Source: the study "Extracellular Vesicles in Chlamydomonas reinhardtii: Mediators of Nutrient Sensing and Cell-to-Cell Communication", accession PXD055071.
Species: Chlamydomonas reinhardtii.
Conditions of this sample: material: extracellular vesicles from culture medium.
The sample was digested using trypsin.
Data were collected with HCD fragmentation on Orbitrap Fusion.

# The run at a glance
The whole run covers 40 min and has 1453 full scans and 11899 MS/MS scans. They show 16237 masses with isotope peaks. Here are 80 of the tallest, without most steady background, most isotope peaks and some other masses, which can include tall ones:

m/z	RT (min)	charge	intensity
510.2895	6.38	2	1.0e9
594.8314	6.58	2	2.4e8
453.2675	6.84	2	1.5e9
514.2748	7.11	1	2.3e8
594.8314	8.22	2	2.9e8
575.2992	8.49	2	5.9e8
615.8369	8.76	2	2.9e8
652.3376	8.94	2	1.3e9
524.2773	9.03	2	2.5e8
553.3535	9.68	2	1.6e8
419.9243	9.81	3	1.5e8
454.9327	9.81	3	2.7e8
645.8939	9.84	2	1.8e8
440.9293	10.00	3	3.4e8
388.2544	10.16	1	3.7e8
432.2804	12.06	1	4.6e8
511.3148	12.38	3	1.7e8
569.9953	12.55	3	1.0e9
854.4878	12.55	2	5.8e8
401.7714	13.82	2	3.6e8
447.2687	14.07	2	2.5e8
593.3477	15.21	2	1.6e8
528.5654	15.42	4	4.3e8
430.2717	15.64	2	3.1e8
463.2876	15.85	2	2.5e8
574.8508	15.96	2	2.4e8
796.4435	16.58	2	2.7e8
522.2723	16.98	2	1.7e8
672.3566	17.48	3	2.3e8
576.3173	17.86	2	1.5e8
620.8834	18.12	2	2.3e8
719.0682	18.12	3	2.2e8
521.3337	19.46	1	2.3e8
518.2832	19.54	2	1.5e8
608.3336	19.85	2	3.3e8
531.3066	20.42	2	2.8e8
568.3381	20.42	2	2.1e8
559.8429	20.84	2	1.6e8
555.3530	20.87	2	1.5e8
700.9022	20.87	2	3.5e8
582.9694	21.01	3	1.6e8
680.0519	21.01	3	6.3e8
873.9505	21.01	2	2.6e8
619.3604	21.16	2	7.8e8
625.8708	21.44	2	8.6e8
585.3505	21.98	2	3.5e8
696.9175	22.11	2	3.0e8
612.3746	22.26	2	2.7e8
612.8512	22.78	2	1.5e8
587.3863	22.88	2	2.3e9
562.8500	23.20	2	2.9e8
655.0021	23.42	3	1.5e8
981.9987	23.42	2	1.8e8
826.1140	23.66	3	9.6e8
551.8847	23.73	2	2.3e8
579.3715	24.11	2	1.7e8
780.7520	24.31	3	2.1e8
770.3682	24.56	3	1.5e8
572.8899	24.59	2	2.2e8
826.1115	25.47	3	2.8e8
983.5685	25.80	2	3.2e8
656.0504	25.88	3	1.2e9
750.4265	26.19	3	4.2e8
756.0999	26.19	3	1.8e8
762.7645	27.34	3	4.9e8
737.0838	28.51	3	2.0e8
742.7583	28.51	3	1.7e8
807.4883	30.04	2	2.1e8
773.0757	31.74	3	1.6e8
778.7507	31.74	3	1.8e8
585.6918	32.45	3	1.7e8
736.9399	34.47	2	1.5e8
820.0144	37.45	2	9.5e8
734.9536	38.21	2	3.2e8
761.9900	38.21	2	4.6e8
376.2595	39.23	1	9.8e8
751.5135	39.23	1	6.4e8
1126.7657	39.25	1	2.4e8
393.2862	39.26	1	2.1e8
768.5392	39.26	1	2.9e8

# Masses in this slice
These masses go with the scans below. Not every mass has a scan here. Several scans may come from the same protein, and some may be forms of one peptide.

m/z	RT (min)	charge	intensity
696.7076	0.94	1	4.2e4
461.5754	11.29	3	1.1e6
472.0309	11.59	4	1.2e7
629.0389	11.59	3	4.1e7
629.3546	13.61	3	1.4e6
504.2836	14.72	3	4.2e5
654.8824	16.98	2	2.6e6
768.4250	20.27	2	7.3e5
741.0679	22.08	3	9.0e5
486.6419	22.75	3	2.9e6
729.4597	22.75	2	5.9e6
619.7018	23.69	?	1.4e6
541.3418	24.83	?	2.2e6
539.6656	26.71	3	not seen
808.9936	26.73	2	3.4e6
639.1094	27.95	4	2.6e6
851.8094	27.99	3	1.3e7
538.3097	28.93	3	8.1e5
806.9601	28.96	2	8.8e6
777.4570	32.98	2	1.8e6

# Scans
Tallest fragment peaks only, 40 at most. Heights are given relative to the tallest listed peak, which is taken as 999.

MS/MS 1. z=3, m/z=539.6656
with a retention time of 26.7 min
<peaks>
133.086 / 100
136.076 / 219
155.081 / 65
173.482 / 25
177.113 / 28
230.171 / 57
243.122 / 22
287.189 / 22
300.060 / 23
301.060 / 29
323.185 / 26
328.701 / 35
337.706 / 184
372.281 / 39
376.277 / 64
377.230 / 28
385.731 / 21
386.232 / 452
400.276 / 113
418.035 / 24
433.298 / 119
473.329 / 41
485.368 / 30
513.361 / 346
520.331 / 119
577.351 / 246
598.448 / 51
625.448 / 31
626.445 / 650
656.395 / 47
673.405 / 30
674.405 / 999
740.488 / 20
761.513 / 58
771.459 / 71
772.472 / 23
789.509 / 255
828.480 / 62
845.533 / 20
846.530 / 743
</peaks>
Fragment ions:
  376.277 y1
  433.298 y2
  520.331 y3
  577.351 y4
  674.405 y5
  337.706 y5^2+
  771.459 y6
  386.232 y6^2+
  828.480 y7
  287.189 b1
  400.276 b2
  513.361 b3
  626.445 b4
  789.509 b5
  846.530 b6
  656.395 y5-18
  328.701 y5-18^2+
  377.230 y6-18^2+
  372.281 a2
  485.368 a3
  598.448 a4
  761.513 a5
  155.081 GP internal
  136.076 immonium Y
  230.171 whole tag
Possible peptides: {"(+229.16)-GILLYGPPGSGK(+229.16)": "99%"}

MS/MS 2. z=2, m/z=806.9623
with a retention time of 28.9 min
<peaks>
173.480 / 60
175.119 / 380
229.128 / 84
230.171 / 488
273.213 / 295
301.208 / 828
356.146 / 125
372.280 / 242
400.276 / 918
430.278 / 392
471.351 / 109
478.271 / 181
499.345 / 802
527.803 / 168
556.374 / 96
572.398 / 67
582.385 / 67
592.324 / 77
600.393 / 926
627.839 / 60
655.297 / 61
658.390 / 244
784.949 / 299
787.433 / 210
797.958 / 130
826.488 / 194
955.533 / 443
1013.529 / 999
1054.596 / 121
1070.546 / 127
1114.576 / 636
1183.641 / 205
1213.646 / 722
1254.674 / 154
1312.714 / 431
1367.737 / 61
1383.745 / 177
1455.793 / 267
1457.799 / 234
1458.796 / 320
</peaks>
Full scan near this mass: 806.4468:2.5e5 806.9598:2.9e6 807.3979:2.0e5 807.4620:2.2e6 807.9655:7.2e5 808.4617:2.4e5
Fragment ions:
  175.119 y1
  430.278 y4
  658.390 y6
  787.433 y7
  1013.529 y9
  1114.576 y10
  1213.646 y11
  1312.714 y12
  301.208 b1
  400.276 b2
  499.345 b3
  600.393 b4
  826.488 b6
  955.533 b7
  1054.596 b8
  1183.641 b9
  1254.674 b10
  229.128 y2-17
  582.385 b4-18
  273.213 a1
  372.280 a2
  471.351 a3
  572.398 a4
  797.958 parent-18^2+
  356.146 PEE internal
  655.297 PEEVEA internal
  230.171 whole tag
Possible peptides: {"(+229.16)-AVVTPEEVEALAR": "99%"}

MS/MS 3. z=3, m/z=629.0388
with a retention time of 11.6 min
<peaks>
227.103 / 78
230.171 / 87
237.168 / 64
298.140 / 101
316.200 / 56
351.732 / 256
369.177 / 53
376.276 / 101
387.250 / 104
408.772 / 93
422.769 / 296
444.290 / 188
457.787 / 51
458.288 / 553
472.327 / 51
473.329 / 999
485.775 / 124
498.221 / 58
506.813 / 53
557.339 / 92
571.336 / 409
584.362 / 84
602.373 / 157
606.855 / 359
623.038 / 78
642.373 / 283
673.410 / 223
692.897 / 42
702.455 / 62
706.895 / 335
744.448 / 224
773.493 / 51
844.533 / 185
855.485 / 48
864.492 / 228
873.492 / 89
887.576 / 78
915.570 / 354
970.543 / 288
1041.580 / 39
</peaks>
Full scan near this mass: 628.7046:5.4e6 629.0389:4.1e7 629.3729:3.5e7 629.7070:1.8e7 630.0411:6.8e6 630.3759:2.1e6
Fragment ions:
  376.276 y1
  473.329 y2
  237.168 y2^2+
  602.373 y3
  673.410 y4
  744.448 y5
  873.492 y6
  970.543 y7
  485.775 y7^2+
  1041.580 y8
  702.455 b2
  351.732 b2^2+
  773.493 b3
  387.250 b3^2+
  844.533 b4
  422.769 b4^2+
  915.570 b5
  458.288 b5^2+
  506.813 b6^2+
  571.336 b7^2+
  606.855 b8^2+
  642.373 b9^2+
  706.895 b10^2+
  584.362 y3-18
  855.485 y6-18
  887.576 a5
  623.038 parent-18^3+
  227.103 PE internal
  298.140 APE internal
  369.177 AAPE internal
  498.221 PEAAE internal
  230.171 whole tag
Possible peptides: {"(+229.16)-K(+229.16)DAAAPEAAEPK(+229.16)": "99%"}

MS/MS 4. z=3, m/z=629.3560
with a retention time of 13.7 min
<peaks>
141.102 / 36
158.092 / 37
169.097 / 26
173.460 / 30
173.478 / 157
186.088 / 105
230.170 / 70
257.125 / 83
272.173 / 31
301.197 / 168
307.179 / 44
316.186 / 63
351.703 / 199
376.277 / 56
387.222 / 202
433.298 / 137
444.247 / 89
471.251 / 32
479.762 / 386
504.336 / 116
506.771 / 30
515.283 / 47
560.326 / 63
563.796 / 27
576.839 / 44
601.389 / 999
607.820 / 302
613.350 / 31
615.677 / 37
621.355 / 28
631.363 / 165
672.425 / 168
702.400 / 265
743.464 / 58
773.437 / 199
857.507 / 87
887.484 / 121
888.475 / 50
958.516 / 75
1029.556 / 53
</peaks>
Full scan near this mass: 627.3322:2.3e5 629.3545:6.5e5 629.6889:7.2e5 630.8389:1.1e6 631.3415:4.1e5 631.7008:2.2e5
Fragment ions:
  376.277 y1
  433.298 y2
  504.336 y3
  601.389 y4
  301.197 y4^2+
  672.425 y5
  743.464 y6
  857.507 y7
  560.326 b4
  631.363 b5
  702.400 b6
  773.437 b7
  887.484 b8
  958.516 b9
  1029.556 b10
  613.350 b5-18
  141.102 AP-28 internal
  158.092 AN-28 internal
  169.097 AP internal
  186.088 AN internal
  257.125 AAN internal
  230.170 whole tag
Possible peptides: {"(+229.16)-SAATAAANAANAAPAGK(+229.16)": "99%"}

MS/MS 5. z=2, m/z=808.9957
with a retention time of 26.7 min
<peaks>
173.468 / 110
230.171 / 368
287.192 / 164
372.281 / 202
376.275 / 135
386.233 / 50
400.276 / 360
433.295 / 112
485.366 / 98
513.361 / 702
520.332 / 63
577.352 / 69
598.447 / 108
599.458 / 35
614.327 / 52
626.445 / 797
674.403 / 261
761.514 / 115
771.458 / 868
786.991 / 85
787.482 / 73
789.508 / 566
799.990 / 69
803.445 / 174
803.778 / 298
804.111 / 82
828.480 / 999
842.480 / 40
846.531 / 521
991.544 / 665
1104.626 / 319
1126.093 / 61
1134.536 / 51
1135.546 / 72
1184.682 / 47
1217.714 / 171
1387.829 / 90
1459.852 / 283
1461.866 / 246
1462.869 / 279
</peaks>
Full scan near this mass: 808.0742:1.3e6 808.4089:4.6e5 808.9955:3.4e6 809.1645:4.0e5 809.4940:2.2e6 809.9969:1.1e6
Same neutral mass as scan 1, at another charge and at about the same time. Shared peaks include that scan's y1, y2, y3, y4, y5, y6, y6^2+ and y7.
Fragment ions:
  376.275 y1
  433.295 y2
  520.332 y3
  577.352 y4
  674.403 y5
  771.458 y6
  386.233 y6^2+
  828.480 y7
  991.544 y8
  1104.626 y9
  1217.714 y10
  287.192 b1
  400.276 b2
  513.361 b3
  626.445 b4
  789.508 b5
  846.531 b6
  1184.682 b10
  372.281 a2
  485.366 a3
  598.447 a4
  761.514 a5
  799.990 parent-18^2+
  230.171 whole tag
Possible peptides: {"(+229.16)-GILLYGPPGSGK(+229.16)": "99%"}

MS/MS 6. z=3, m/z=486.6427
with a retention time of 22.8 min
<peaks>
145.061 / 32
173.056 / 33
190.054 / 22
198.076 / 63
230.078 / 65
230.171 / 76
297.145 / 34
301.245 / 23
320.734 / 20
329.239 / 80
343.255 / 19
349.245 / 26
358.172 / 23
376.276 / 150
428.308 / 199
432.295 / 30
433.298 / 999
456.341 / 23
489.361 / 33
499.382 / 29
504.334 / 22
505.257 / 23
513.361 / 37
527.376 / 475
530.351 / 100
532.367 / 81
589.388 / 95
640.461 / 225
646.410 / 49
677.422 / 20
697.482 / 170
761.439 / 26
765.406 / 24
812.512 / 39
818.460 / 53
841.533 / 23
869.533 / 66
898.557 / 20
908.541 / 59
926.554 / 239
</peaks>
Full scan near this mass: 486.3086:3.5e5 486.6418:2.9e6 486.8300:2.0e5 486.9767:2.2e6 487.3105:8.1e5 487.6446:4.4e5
Fragment ions:
  376.276 y1
  433.298 y2
  532.367 y3
  589.388 y4
  646.410 y5
  761.439 y6
  818.460 y7
  329.239 b1
  428.308 b2
  527.376 b3
  640.461 b4
  697.482 b5
  812.512 b6
  869.533 b7
  926.554 b8
  908.541 b8-18
  301.245 a1
  499.382 a3
  841.533 a7
  898.557 a8
  145.061 GN(+0.98)-28 internal
  173.056 GN(+0.98) internal
  230.078 GN(+0.98)G internal
  230.171 whole tag
Possible peptides: {"(+229.16)-VVVLGN(+0.98)GGVGK(+229.16)": "99%"}

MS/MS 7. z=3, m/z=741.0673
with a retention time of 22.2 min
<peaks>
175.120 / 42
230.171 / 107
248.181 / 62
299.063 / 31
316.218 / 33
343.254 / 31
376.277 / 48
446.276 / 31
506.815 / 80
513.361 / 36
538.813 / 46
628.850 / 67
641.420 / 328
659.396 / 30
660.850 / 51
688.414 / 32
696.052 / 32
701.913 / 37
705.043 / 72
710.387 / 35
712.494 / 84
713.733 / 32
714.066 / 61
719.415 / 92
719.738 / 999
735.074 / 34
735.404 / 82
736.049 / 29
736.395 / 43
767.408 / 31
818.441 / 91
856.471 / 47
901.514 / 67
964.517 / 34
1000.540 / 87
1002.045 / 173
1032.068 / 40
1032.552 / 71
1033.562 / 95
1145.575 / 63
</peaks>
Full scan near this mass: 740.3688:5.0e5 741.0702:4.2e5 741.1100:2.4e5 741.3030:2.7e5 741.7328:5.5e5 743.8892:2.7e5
Fragment ions:
  175.120 y1
  446.276 y4
  901.514 y8
  1145.575 y10
  538.813 b5^2+
  660.850 b7^2+
  710.387 b8^2+
  767.408 b9^2+
  316.218 a1
  719.738 parent-64^3+
  735.074 parent-18^3+
  735.404 parent-17^3+
  230.171 whole tag
Possible peptides: {"(+229.16)-NM(+15.99)K(+229.16)LDEDVNLEAISR": "90%"}

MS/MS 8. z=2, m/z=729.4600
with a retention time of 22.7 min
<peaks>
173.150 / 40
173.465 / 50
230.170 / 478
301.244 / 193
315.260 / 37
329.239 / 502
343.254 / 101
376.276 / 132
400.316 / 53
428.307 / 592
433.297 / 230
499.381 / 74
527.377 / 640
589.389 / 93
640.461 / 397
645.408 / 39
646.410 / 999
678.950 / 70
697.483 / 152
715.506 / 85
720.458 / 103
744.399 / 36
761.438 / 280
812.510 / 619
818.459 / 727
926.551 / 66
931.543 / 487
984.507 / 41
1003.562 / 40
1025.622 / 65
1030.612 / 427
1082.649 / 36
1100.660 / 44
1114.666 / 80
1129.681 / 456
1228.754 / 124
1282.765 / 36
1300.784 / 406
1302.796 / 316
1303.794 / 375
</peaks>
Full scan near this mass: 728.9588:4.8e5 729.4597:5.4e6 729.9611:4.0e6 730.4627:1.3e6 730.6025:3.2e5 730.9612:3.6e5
The same neutral mass as scan 6, in a different charge state and at about the same time. Recurring here: scan 6's b6, b8, y1, y2, y4, y5, y6 and y7.
Fragment ions:
  376.276 y1
  433.297 y2
  589.389 y4
  646.410 y5
  761.438 y6
  818.459 y7
  931.543 y8
  1030.612 y9
  1129.681 y10
  329.239 b1
  428.307 b2
  527.377 b3
  640.461 b4
  697.483 b5
  812.510 b6
  926.551 b8
  1025.622 b9
  1082.649 b10
  301.244 a1
  400.316 a2
  499.381 a3
  720.458 parent-18^2+
  230.170 whole tag
Possible peptides: {"(+229.16)-VVVLGN(+0.98)GGVGK(+229.16)": "99%"}

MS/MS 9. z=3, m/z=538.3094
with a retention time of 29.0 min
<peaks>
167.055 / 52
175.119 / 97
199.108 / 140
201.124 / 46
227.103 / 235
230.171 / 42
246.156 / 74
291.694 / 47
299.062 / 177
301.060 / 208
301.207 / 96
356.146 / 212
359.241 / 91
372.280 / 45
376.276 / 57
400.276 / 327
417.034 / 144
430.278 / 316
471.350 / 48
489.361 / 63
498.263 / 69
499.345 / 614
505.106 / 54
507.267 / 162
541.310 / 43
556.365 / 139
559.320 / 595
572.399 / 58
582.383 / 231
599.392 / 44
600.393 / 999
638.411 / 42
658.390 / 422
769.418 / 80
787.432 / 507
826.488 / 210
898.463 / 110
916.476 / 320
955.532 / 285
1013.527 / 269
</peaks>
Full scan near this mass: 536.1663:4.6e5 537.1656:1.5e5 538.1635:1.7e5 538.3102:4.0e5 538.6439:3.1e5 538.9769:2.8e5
Same neutral mass as scan 2, at another charge and at about the same time. Shared peaks include scan 2's b4, b6, b7, y1, y4, y6, y7 and y9.
Fragment ions:
  175.119 y1
  246.156 y2
  359.241 y3
  430.278 y4
  559.320 y5
  658.390 y6
  787.432 y7
  916.476 y8
  1013.527 y9
  507.267 y9^2+
  301.207 b1
  400.276 b2
  499.345 b3
  600.393 b4
  826.488 b6
  955.532 b7
  541.310 y5-18
  769.418 y7-18
  898.463 y8-18
  498.263 y9-18^2+
  582.383 b4-18
  372.280 a2
  471.350 a3
  572.399 a4
  199.108 TP internal
  201.124 VT internal
  227.103 PE internal
  356.146 PEE internal
  230.171 whole tag
Possible peptides: {"(+229.16)-AVVTPEEVEALAR": "99%"}

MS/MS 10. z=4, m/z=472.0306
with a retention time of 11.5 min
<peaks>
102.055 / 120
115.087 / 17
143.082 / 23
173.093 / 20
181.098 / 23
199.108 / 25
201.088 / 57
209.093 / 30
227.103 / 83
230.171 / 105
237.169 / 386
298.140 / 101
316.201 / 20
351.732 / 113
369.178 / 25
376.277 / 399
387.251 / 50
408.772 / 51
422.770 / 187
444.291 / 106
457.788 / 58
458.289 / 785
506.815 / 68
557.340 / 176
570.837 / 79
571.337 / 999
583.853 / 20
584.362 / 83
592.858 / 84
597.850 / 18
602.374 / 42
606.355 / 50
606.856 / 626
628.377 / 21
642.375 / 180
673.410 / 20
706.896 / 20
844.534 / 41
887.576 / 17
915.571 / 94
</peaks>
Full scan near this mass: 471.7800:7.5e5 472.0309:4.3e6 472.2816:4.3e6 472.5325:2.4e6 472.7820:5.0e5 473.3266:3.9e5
The same neutral mass as scan 3, at another charge and at about the same time. Shared peaks include scan 3's b7^2+, b8^2+, b9^2+, b10^2+, y1, y2^2+, y3 and y4.
Fragment ions:
  376.277 y1
  237.169 y2^2+
  602.374 y3
  673.410 y4
  351.732 b2^2+
  387.251 b3^2+
  844.534 b4
  422.770 b4^2+
  915.571 b5
  458.289 b5^2+
  506.815 b6^2+
  571.337 b7^2+
  606.856 b8^2+
  642.375 b9^2+
  706.896 b10^2+
  584.362 y3-18
  597.850 b8-18^2+
  887.576 a5
  115.087 AA-28 internal
  143.082 AA internal
  173.093 EA-28 internal
  199.108 PE-28 internal
  201.088 EA internal
  209.093 PE-18 internal
  227.103 PE internal
  298.140 APE internal
  369.178 AAPE internal
  102.055 immonium E
  230.171 whole tag
Possible peptides: {"(+229.16)-K(+229.16)DAAAPEAAEPK(+229.16)": "99%"}

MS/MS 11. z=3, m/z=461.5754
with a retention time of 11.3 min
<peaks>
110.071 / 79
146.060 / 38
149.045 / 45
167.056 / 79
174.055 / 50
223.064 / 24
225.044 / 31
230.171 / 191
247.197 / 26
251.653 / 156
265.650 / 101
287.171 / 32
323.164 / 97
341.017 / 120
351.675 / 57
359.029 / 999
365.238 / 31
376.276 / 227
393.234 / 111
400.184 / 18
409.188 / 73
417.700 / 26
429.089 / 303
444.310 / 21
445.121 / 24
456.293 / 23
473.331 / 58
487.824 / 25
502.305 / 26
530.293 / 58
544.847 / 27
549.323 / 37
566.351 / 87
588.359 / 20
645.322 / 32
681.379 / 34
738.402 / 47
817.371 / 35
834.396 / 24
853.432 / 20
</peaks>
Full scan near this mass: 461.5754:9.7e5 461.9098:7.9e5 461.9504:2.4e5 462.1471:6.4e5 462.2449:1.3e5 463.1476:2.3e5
Fragment ions:
  376.276 y1
  566.351 y2
  681.379 y3
  738.402 y4
  853.432 y5
  393.234 b1
  530.293 b2
  265.650 b2^2+
  645.322 b3
  323.164 b3^2+
  351.675 b4^2+
  817.371 b5
  409.188 b5^2+
  549.323 y2-17
  400.184 b5-18^2+
  365.238 a1
  110.071 immonium H
  230.171 whole tag
Possible peptides: {"(+229.16)-YHDGDW(+3.99)K(+229.16)": "90%"}

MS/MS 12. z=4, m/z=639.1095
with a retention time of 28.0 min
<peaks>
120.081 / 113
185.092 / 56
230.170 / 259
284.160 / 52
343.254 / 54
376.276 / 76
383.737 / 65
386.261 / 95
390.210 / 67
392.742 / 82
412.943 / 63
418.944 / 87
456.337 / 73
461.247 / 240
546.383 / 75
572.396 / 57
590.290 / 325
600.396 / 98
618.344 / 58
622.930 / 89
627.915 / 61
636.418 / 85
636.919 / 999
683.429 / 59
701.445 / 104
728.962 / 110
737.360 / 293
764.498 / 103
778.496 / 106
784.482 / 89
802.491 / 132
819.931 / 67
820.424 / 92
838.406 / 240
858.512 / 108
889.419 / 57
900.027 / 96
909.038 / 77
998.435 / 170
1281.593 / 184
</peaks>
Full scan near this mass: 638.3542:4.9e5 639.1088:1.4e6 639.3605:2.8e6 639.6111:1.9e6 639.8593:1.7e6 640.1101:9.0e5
Fragment ions:
  390.210 y3
  461.247 y4
  590.290 y5
  737.360 y6
  838.406 y7
  998.435 y8
  1281.593 y11
  819.931 y12^2+
  343.254 b1
  456.337 b2
  600.396 b4
  701.445 b5
  802.491 b6
  636.919 b8^2+
  728.962 b10^2+
  778.496 b11^2+
  858.512 b12^2+
  909.038 b13^2+
  683.429 b5-18
  784.482 b6-18
  627.915 b8-18^2+
  900.027 b13-18^2+
  572.396 a4
  185.092 PS internal
  284.160 PSV internal
  120.081 immonium F
  230.170 whole tag
Possible peptides: {"(+229.16)-LLSGTTLK(+229.16)PSVC(+57.02)TFEATNR": "99%"}

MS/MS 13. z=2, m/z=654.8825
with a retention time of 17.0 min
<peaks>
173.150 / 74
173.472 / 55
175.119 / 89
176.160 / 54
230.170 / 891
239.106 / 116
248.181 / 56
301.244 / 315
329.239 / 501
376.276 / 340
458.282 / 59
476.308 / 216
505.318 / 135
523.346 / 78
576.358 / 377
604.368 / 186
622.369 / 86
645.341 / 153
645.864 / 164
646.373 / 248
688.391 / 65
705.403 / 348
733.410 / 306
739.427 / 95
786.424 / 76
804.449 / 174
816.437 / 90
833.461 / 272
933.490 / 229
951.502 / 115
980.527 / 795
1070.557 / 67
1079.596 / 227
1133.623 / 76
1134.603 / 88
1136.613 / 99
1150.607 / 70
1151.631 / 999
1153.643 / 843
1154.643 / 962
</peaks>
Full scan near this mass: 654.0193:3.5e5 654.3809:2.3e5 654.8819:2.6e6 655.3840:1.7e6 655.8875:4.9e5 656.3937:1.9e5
Fragment ions:
  376.276 y1
  505.318 y2
  576.358 y3
  705.403 y4
  833.461 y5
  980.527 y6
  329.239 b1
  476.308 b2
  604.368 b3
  733.410 b4
  804.449 b5
  933.490 b6
  816.437 y5-17
  301.244 a1
  646.373 parent-17^2+
  230.170 whole tag
Possible peptides: {"(+229.16)-VFQEAEK(+229.16)": "99%"}

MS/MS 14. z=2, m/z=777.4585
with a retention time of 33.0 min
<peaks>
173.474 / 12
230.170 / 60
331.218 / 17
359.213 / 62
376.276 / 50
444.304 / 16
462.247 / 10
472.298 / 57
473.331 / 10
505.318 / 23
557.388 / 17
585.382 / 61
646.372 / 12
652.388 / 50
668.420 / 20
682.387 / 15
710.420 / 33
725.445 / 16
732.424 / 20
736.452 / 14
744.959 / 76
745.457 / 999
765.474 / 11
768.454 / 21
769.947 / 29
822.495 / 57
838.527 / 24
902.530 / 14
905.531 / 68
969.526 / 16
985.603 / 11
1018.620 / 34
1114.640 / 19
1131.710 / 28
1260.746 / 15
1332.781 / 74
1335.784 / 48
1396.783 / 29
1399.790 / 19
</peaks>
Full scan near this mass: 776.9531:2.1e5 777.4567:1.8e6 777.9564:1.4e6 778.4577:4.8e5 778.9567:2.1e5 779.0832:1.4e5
Fragment ions:
  376.276 y1
  505.318 y2
  652.388 y3
  765.474 y4
  822.495 y5
  969.526 y6
  359.213 b1
  472.298 b2
  585.382 b3
  732.424 b4
  902.530 b6
  905.531 y6-64
  1018.620 y7-64
  668.420 b4-64
  725.445 b5-64
  838.527 b6-64
  1114.640 b8-64
  331.218 a1
  444.304 a2
  557.388 a3
  745.457 parent-64^2+
  768.454 parent-18^2+
  230.170 whole tag
Possible peptides: {"(+229.16)-ELLM(+15.99)GIFEK(+229.16)": "99%"}

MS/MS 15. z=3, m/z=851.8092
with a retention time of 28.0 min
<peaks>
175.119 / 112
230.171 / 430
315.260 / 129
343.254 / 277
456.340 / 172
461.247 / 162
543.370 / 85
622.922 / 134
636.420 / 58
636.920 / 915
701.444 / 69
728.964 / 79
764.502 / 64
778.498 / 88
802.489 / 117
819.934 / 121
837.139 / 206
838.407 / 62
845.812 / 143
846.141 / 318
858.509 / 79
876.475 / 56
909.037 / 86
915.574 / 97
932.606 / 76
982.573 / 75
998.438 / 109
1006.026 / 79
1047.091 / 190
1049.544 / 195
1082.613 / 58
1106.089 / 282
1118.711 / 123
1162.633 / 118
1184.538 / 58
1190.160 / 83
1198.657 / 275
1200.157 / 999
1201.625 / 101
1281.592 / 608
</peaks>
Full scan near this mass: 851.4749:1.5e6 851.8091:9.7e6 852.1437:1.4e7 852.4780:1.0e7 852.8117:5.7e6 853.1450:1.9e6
Same neutral mass as scan 12, in a different charge state and at about the same time. Recurring here: that scan's b11^2+, b12^2+, b13^2+, y4, y7, y8, y11 and y12^2+.
Fragment ions:
  175.119 y1
  461.247 y4
  838.407 y7
  998.438 y8
  1184.538 y10
  1281.592 y11
  819.934 y12^2+
  876.475 y13^2+
  1006.026 y16^2+
  1049.544 y17^2+
  1106.089 y18^2+
  343.254 b1
  456.340 b2
  543.370 b3
  701.444 b5
  802.489 b6
  915.574 b7
  636.920 b8^2+
  728.964 b10^2+
  778.498 b11^2+
  858.509 b12^2+
  909.037 b13^2+
  982.573 b14^2+
  1047.091 b15^2+
  1082.613 b16^2+
  1190.160 b18^2+
  315.260 a1
  845.812 parent-18^3+
  846.141 parent-17^3+
  230.171 whole tag
Possible peptides: {"(+229.16)-LLSGTTLK(+229.16)PSVC(+57.02)TFEATNR": "99%"}

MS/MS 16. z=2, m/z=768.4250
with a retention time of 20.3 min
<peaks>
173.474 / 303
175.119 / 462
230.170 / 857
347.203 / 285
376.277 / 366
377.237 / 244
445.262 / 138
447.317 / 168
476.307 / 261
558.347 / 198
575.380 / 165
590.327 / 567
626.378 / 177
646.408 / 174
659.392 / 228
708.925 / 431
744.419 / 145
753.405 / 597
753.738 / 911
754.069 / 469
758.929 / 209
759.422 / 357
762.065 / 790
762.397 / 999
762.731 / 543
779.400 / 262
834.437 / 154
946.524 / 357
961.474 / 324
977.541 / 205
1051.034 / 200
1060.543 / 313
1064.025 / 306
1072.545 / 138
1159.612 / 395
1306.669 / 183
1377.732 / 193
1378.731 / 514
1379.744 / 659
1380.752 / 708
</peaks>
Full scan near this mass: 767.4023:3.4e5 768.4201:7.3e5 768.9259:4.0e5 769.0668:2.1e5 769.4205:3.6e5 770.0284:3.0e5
Fragment ions:
  175.119 y1
  590.327 y6
  961.474 y10
  1060.543 y11
  1159.612 y12
  377.237 b1
  476.307 b2
  575.380 b3
  646.408 b4
  946.524 b7
  759.422 parent-18^2+
  230.170 whole tag
Possible peptides: {"(+229.16)-FVVAANDAGSISR": "99%"}

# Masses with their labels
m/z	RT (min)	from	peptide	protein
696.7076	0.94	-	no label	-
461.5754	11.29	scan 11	(+229.16)-YHDGDW(+3.99)K(+229.16)	LAO1
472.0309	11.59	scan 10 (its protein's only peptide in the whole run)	(+229.16)-K(+229.16)DAAAPEAAEPK(+229.16)	Histone H2B (A8IW84) (rests on one peptide)
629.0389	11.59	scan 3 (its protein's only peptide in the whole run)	(+229.16)-K(+229.16)DAAAPEAAEPK(+229.16)	Histone H2B (A8IW84) (rests on one peptide)
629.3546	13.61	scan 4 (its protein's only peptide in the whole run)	(+229.16)-SAATAAANAANAAPAGK(+229.16)	Class VIII (rests on one peptide)
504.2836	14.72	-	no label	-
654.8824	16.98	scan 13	(+229.16)-VFQEAEK(+229.16)	Uncharacterized protein (A8HW56)
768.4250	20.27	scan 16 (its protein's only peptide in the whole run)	(+229.16)-FVVAANDAGSISR	SAM-dependent MTase RsmB/NOP-type domain-containing protein (A0A2K3DXQ0) (rests on one peptide)
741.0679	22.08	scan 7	(+229.16)-NM(+15.99)K(+229.16)LDEDVNLEAISR	Uncharacterized protein (A8HW56)
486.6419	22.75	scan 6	(+229.16)-VVVLGN(+0.98)GGVGK(+229.16)	Uncharacterized protein (A8HX77)
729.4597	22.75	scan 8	(+229.16)-VVVLGN(+0.98)GGVGK(+229.16)	Uncharacterized protein (A8HX77)
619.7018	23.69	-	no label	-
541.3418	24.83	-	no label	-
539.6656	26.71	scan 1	(+229.16)-GILLYGPPGSGK(+229.16)	Uncharacterized protein (A8HW56)
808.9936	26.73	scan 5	(+229.16)-GILLYGPPGSGK(+229.16)	Uncharacterized protein (A8HW56)
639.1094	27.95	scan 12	(+229.16)-LLSGTTLK(+229.16)PSVC(+57.02)TFEATNR	LAO1
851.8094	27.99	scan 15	(+229.16)-LLSGTTLK(+229.16)PSVC(+57.02)TFEATNR	LAO1
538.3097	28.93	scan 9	(+229.16)-AVVTPEEVEALAR	Uncharacterized protein (A8HX77)
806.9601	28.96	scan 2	(+229.16)-AVVTPEEVEALAR	Uncharacterized protein (A8HX77)
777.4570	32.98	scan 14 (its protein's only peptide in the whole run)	(+229.16)-ELLM(+15.99)GIFEK(+229.16)	RNA helicase (A8IT25) (rests on one peptide)

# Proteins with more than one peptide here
- Scans 1, 5, 7 and 13: 3 peptides of Uncharacterized protein (CHLRE_06g269950v5, A8HW56). These scans cover residues 247-258, 296-302 and 394-408 of its 817 residues.
- Scans 2, 6, 8 and 9: 2 peptides of Uncharacterized protein (CHLRE_06g262850v5, A8HX77). These scans cover residues 11-21 and 130-142 of its 256 residues.
- Scans 11, 12 and 15: 2 peptides of L-amino acid oxidase catalytic subunit M[alpha] (LAO1, O04923). These scans cover residues 70-88 and 299-305 of its 560 residues.